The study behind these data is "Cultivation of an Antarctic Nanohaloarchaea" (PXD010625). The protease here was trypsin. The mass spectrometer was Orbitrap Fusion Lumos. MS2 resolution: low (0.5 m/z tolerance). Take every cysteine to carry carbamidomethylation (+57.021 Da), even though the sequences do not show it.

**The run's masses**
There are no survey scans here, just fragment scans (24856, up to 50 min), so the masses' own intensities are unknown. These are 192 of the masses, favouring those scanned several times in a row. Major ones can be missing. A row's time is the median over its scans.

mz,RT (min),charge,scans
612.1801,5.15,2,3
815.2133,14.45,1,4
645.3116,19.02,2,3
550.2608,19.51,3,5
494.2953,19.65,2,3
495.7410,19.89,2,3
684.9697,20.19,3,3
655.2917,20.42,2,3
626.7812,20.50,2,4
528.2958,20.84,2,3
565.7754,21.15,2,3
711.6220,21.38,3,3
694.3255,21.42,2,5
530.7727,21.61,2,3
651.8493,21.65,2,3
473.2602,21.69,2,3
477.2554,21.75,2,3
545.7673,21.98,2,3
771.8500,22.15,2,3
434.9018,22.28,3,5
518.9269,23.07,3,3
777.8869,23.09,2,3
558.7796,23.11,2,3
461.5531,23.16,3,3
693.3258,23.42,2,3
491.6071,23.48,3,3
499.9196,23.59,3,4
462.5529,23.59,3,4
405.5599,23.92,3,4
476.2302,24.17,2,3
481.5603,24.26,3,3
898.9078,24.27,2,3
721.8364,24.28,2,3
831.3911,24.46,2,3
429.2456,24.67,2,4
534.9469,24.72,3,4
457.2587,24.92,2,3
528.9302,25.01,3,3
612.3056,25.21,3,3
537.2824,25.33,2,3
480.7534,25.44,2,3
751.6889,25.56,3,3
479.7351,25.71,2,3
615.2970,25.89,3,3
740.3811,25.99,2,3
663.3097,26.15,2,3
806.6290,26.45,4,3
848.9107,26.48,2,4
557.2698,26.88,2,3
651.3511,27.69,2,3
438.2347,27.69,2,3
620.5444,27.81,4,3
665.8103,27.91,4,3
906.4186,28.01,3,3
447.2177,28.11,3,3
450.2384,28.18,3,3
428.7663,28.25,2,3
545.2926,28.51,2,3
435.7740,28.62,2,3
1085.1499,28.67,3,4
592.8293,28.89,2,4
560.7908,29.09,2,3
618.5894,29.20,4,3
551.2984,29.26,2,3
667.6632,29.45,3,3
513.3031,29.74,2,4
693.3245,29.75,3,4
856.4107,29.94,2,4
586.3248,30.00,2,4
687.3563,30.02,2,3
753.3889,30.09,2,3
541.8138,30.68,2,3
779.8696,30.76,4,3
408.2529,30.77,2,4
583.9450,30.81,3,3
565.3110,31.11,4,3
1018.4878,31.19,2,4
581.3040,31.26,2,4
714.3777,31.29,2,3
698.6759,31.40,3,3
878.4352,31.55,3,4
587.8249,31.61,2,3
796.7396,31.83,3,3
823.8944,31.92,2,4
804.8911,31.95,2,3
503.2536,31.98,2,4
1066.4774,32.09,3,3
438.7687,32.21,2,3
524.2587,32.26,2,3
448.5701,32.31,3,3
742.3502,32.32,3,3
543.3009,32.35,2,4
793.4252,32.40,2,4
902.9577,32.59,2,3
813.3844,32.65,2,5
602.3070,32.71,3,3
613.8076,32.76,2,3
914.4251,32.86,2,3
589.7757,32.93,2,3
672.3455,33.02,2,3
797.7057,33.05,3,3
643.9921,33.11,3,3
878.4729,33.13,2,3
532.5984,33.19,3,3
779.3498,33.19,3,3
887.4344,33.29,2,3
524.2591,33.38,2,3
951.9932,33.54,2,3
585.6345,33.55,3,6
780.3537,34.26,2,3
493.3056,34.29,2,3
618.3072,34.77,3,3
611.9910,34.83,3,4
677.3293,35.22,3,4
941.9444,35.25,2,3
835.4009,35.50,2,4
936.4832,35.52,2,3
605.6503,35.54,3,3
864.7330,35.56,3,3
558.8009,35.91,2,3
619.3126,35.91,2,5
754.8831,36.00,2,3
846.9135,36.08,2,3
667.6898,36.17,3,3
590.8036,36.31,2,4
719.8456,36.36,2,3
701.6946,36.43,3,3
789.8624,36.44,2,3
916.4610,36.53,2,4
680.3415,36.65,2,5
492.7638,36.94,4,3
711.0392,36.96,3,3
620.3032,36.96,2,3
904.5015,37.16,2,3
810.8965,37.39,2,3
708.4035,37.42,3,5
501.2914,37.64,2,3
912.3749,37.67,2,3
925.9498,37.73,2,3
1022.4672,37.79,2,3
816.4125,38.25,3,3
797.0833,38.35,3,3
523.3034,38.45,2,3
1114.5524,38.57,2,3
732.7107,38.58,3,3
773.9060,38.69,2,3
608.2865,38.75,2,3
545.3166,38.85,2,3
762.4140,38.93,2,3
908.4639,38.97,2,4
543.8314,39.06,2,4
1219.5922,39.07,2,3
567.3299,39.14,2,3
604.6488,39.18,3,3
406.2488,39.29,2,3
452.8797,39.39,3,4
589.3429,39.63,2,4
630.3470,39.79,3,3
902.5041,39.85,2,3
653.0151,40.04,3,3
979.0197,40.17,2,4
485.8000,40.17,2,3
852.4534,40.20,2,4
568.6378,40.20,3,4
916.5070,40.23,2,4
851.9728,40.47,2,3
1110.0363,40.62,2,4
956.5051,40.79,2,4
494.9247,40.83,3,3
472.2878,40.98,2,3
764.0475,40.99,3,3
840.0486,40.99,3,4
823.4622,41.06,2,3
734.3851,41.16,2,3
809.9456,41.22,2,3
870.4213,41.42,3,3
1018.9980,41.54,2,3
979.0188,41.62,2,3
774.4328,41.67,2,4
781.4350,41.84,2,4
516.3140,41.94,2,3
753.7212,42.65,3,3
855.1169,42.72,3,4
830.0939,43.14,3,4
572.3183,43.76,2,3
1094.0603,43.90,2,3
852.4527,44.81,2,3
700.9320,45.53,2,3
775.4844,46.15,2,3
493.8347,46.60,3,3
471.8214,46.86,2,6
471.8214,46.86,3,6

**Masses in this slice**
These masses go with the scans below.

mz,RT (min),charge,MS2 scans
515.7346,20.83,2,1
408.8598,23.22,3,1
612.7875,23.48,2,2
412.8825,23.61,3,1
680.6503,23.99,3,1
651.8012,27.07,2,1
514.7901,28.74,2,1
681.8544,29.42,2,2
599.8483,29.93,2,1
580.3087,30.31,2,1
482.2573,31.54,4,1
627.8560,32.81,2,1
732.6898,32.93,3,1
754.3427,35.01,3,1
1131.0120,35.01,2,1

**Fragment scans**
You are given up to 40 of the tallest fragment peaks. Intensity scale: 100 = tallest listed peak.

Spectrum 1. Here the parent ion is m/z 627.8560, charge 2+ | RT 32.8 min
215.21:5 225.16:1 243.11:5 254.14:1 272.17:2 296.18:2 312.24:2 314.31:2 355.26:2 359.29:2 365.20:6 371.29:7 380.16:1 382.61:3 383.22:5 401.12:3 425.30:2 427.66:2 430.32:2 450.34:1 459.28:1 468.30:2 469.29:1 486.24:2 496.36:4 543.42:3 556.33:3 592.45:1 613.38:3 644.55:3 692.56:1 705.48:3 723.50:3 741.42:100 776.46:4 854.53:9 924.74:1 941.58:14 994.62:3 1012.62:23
Peak annotations:
- a2+, 215.21
- b2-H2O+, 225.16
- b2+, 243.11
- y2+, 272.17
- b3-H2O+, 296.18
- y3+, 359.29
- y7++, 371.29
- b4-H2O+, 383.22
- b4+, 401.12
- y4+, 430.32
- a5+, 486.24
- b5-H2O+, 496.36
- y5+, 543.42
- y6+, 644.55
- y7-H2O+, 723.50
- y7+, 741.42
- y8+, 854.53
- y9+, 941.58
- y10-H2O+, 994.62
- y10+, 1012.62
ID: ELASLPTIASPR (prob. 0.99)

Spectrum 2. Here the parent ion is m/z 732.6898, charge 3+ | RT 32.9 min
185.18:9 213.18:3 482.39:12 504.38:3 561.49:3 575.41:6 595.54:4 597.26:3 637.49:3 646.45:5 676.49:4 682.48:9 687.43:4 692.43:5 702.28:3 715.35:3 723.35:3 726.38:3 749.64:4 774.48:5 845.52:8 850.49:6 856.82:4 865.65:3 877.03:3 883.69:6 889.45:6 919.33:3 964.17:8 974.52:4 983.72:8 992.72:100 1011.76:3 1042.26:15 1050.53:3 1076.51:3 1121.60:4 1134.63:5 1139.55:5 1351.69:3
Peak annotations:
- a2+, 185.18
- b2+, 213.18
- y4+, 482.39
- y5+, 595.54
- b11++, 676.49
- y6+, 682.48
- b6+, 687.43
- y7+, 845.52
- b7+, 850.49
- y15++, 964.17
- y8+, 974.52
- y16-H2O++, 983.72
- y16++, 992.72
- b17++, 1011.76
- y17++, 1042.26
- y9+, 1134.63
- b11+, 1351.69
ID: LVGCTRYPDCEYSLPLPR (prob. 0.99)

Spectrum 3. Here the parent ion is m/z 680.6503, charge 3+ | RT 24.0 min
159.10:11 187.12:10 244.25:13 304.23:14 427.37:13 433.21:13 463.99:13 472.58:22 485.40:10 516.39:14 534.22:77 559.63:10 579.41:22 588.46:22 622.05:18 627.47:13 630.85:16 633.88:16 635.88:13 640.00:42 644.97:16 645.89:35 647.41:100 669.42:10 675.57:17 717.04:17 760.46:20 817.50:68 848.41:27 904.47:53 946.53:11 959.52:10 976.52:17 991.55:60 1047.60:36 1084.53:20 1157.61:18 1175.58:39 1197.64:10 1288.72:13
Peak annotations: -
ID: not identified

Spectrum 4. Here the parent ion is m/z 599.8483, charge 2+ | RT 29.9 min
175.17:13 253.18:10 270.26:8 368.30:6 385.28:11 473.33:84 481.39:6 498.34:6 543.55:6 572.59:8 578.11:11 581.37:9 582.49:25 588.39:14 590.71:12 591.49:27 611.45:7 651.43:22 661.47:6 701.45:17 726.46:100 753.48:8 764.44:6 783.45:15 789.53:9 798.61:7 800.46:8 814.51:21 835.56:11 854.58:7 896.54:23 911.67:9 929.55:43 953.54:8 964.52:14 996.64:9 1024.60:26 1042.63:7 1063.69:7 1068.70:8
Peak annotations:
- y1+, 175.17
- b2-NH3+, 253.18
- b2+, 270.26
- b3-NH3+, 368.30
- b3+, 385.28
- y4+, 473.33
- b4-NH3+, 481.39
- b4+, 498.34
- y9++, 543.55
- y5+, 588.39
- precursor-H2O++, 590.71
- b5+, 611.45
- y6+, 701.45
- b6+, 726.46
- b7+, 783.45
- y7+, 814.51
- b8+, 896.54
- y8+, 929.55
- a9+, 996.64
- b9+, 1024.60
- y9-NH3+, 1068.70
ID: LRDIIDGLQR (prob. 0.99)

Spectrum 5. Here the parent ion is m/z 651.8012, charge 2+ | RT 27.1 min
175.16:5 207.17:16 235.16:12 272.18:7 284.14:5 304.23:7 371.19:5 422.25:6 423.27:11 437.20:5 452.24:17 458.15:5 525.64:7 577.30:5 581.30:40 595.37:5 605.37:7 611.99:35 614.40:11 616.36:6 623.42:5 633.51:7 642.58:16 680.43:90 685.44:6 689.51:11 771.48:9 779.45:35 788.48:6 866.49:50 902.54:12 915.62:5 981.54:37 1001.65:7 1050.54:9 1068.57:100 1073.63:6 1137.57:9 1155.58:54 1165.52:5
Peak annotations:
- y1+, 175.16
- a2+, 207.17
- b2+, 235.16
- y2-NH3+, 272.18
- b3-H2O+, 304.23
- b4+, 437.20
- y3+, 452.24
- y4+, 581.30
- a6+, 595.37
- b6-H2O+, 605.37
- b6+, 623.42
- precursor-H2O++, 642.58
- y5+, 680.43
- y6+, 779.45
- y7+, 866.49
- y8+, 981.54
- y9-H2O+, 1050.54
- y9+, 1068.57
- y10-H2O+, 1137.57
- y10+, 1155.58
ID: FSSDSVVEYNR (prob. 0.99)

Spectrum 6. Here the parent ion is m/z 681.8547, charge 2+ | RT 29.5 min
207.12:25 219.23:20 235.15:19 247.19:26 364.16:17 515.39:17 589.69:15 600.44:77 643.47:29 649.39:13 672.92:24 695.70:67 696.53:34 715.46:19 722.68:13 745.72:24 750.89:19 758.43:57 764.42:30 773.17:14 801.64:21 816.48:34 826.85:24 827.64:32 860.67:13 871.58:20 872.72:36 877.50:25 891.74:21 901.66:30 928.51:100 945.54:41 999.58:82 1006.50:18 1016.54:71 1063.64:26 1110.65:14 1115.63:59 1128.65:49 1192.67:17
Peak annotations:
- a2+, 207.12
- b2+, 235.15
- b3+, 364.16
- y5+, 515.39
- y6+, 643.47
- precursor-H2O++, 672.92
- y7+, 758.43
- y8+, 871.58
- y9+, 928.51
- y10+, 999.58
- y11-H2O+, 1110.65
- y11+, 1128.65
ID: AYEAGLDQAGVIR (prob. 0.99)

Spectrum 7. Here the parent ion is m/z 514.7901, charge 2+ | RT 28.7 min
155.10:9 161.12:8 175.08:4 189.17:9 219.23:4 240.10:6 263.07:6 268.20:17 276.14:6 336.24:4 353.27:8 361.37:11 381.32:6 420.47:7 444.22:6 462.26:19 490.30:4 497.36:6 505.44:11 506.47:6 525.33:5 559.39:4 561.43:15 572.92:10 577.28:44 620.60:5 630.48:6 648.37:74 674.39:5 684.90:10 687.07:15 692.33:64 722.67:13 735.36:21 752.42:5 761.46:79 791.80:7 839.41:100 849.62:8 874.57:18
Peak annotations:
- b2+, 155.10
- y1+, 175.08
- a3+, 240.10
- b3+, 268.20
- y2+, 276.14
- a4+, 353.27
- b4+, 381.32
- y4-H2O+, 444.22
- y4+, 462.26
- y5+, 561.43
- y6-H2O+, 630.48
- y6+, 648.37
- b8-H2O+, 735.36
- y7+, 761.46
- y8+, 874.57
ID: GPILSVGETR (prob. 0.99)

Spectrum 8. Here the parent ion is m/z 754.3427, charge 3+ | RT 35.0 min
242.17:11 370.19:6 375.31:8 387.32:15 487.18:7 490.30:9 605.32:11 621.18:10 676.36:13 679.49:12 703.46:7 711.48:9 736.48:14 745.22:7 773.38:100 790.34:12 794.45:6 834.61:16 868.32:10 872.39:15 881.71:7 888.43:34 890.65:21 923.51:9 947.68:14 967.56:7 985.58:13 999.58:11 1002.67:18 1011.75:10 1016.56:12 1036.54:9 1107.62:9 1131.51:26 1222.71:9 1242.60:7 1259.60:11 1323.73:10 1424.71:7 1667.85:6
Peak annotations:
- y3+, 375.31
- y7++, 387.32
- y4+, 490.30
- y5+, 605.32
- y6+, 676.36
- y13++, 736.48
- b12++, 745.22
- y7+, 773.38
- b6+, 790.34
- b7-NH3+, 872.39
- y8+, 888.43
- b17-H2O++, 985.58
- y9+, 1016.56
- y10+, 1131.51
- y11-NH3+, 1242.60
- y11+, 1259.60
ID: WTNLCDVIQDQDPADDTVR (prob. 0.99)

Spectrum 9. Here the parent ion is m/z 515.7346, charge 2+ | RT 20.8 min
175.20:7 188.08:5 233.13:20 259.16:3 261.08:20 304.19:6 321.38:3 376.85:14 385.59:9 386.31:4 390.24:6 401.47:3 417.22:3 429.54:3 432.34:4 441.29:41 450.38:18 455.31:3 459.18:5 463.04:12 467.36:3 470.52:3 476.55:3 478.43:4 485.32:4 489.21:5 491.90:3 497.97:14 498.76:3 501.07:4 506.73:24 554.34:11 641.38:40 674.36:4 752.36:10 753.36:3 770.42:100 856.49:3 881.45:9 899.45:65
Peak annotations:
- y1+, 175.20
- a2+, 233.13
- b2+, 261.08
- y2+, 304.19
- y5++, 321.38
- y6-H2O++, 376.85
- y6++, 385.59
- b3+, 390.24
- y3+, 441.29
- y7++, 450.38
- b4-H2O+, 459.18
- precursor-H2O++, 506.73
- y4+, 554.34
- y5+, 641.38
- y6-H2O+, 752.36
- y6+, 770.42
- b7+, 856.49
- y7-H2O+, 881.45
- y7+, 899.45
ID: MEESLHER (prob. 0.99)

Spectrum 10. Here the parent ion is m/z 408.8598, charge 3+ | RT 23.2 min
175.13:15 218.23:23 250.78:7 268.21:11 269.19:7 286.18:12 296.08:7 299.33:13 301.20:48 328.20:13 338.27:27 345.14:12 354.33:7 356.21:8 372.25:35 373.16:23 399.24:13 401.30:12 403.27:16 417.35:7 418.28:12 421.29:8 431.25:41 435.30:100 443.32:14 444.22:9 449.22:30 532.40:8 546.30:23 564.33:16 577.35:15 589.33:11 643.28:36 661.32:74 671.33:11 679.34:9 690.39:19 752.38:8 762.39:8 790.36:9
Peak annotations:
- y1+, 175.13
- y3++, 218.23
- b2-H2O+, 268.21
- b2+, 286.18
- y2+, 338.27
- y3-H2O+, 417.35
- y3-NH3+, 418.28
- a3+, 421.29
- b3-H2O+, 431.25
- y3+, 435.30
- b3+, 449.22
- b4+, 546.30
- y4+, 564.33
- b5-H2O+, 643.28
- b5+, 661.32
- y5+, 679.34
- b6+, 790.36
ID: ERYPDEPYR (prob. 0.99)

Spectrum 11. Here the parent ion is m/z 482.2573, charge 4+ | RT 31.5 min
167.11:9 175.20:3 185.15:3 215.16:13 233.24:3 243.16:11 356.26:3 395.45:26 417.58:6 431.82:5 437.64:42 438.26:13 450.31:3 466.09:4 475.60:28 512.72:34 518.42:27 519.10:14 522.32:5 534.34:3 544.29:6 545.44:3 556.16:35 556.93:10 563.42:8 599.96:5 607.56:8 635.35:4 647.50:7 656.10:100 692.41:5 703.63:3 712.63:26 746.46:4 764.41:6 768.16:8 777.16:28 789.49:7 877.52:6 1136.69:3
Peak annotations:
- y1+, 175.20
- a2+, 233.24
- b2-H2O+, 243.16
- b3-H2O+, 356.26
- y6++, 395.45
- y10+++, 437.64
- y3+, 450.31
- y11+++, 475.60
- y12+++, 518.42
- y13+++, 556.16
- y4+, 563.42
- y14+++, 599.96
- y9++, 607.56
- y10++, 656.10
- y5+, 692.41
- y11++, 712.63
- y12++, 777.16
- y6+, 789.49
ID: EMIELPMRHPELFKR (prob. 0.99)

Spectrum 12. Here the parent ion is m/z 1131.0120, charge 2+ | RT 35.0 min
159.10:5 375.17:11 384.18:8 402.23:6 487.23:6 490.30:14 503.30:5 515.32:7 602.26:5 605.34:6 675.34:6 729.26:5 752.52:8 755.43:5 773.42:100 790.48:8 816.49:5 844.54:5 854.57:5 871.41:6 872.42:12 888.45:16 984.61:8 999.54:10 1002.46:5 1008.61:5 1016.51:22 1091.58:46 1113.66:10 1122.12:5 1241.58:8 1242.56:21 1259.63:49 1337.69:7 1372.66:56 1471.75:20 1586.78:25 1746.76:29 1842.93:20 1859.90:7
Same neutral mass as scan 8, in a different charge state and at about the same time. Recurring here: scan 8's b6+, y3+, y4+, y5+, y7+, y8+, y9+ and y11+.
Peak annotations:
- y3+, 375.17
- b3-H2O+, 384.18
- b3+, 402.23
- a4+, 487.23
- y4+, 490.30
- b4+, 515.32
- y5+, 605.34
- b5+, 675.34
- y7-H2O+, 755.43
- y7+, 773.42
- b6+, 790.48
- b7-NH3+, 872.42
- y8+, 888.45
- b8-H2O+, 984.61
- y9-NH3+, 999.54
- b8+, 1002.46
- y9+, 1016.51
- b9-NH3+ or y10-H2O+, 1113.66
- precursor-H2O++, 1122.12
- y11-H2O+, 1241.58
- y11-NH3+, 1242.56
- y11+, 1259.63
- y12+, 1372.66
- y13+, 1471.75
- y14+, 1586.78
- y15+, 1746.76
- y16-NH3+, 1842.93
- y16+, 1859.90
ID: WTNLCDVIQDQDPADDTVR (prob. 0.99)

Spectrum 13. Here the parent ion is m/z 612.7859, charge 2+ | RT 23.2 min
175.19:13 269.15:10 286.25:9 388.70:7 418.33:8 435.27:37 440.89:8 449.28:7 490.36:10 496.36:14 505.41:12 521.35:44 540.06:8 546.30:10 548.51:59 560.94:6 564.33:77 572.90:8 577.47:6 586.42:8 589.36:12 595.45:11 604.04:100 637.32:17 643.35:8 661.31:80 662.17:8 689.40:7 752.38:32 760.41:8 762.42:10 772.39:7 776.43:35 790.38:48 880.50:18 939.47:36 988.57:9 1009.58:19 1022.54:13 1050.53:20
Same neutral mass as scan 10, at another charge and at about the same time. Shared peaks include scan 10's b2+, b3+, b4+, b5+, b6+, y1+, y3+ and y4+.
Peak annotations:
- y1+, 175.19
- b2-NH3+, 269.15
- b2+, 286.25
- y6++, 388.70
- y3-NH3+, 418.33
- y3+, 435.27
- b3+, 449.28
- b4+, 546.30
- y8++, 548.51
- y4+, 564.33
- precursor-H2O++, 604.04
- b5-H2O+, 643.35
- b5+, 661.31
- b5+ iso1, 662.17
- a6+, 762.42
- b6-H2O+, 772.39
- y6+, 776.43
- b6+, 790.38
- y7+, 939.47
- a8+, 1022.54
- b8+, 1050.53
ID: ERYPDEPYR (prob. 0.99)

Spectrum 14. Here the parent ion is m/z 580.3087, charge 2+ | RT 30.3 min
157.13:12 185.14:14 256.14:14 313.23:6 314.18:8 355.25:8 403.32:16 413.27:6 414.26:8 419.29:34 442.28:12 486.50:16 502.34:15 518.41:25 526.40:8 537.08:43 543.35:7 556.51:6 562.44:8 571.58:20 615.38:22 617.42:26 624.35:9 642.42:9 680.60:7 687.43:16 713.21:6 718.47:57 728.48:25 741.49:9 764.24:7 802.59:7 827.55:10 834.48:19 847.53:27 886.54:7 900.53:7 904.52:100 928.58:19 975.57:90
Peak annotations:
- a2+ or y1-H2O+, 157.13
- b2+, 185.14
- b3+, 256.14
- b4+, 313.23
- a5+, 414.26
- y3+, 419.29
- b5+, 442.28
- y4+, 518.41
- y10++, 537.08
- b6+, 543.35
- precursor-H2O++, 571.58
- y5+, 617.42
- b7-H2O+, 624.35
- b7+, 642.42
- y6+, 718.47
- b8+, 741.49
- y7+, 847.53
- y8-H2O+, 886.54
- y8+, 904.52
- y9+, 975.57
ID: SPAGETVVPFR (prob. 0.99)

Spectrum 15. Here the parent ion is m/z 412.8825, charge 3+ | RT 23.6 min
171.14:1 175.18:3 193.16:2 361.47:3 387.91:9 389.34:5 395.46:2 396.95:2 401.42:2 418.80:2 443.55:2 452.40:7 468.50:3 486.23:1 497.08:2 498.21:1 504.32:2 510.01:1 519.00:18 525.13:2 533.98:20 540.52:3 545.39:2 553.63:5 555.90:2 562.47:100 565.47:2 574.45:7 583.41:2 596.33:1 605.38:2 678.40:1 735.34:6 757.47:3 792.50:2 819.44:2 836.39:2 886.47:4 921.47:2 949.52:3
Peak annotations:
- y1+, 175.18
- y6++, 387.91
- y3+, 389.34
- y7++, 452.40
- y8++, 533.98
- y9++, 562.47
- y6-NH3+, 757.47
- y7-NH3+, 886.47
- b8+, 949.52
ID: LGYENRDTIR (prob. 0.99)

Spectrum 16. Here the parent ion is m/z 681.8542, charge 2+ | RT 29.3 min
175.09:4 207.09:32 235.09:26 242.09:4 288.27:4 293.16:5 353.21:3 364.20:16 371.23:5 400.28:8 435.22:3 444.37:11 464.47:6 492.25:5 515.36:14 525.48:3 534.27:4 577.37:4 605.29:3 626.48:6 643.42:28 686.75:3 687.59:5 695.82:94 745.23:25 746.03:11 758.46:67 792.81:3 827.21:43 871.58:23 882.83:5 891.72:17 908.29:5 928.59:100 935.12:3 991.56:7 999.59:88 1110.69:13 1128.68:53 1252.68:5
Same precursor as scan 6 and at about the same time. The peaks in common include scan 6's b3+, y5+, y6+, y7+, y8+, y9+, y10+ and y11+.
Peak annotations:
- y1+, 175.09
- a2+, 207.09
- b2+, 235.09
- y2+, 288.27
- b3+, 364.20
- b4+, 435.22
- y4+, 444.37
- b5+, 492.25
- y5+, 515.36
- a6+, 577.37
- b6+, 605.29
- y6-NH3+, 626.48
- y6+, 643.42
- y7+, 758.46
- y8+, 871.58
- y9+, 928.59
- y10+, 999.59
- y11-H2O+, 1110.69
- y11+, 1128.68
ID: AYEAGLDQAGVIR (prob. 0.99)

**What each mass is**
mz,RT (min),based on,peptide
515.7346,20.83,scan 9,MEESLHER
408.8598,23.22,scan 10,ERYPDEPYR
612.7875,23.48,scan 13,ERYPDEPYR
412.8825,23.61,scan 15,LGYENRDTIR
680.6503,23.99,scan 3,unknown
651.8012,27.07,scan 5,FSSDSVVEYNR
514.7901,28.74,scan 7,GPILSVGETR
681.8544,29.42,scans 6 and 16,AYEAGLDQAGVIR
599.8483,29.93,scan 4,LRDIIDGLQR
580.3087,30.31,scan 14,SPAGETVVPFR
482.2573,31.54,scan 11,EMIELPMRHPELFKR
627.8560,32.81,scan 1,ELASLPTIASPR
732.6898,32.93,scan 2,LVGCTRYPDCEYSLPLPR
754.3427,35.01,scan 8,WTNLCDVIQDQDPADDTVR
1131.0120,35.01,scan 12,WTNLCDVIQDQDPADDTVR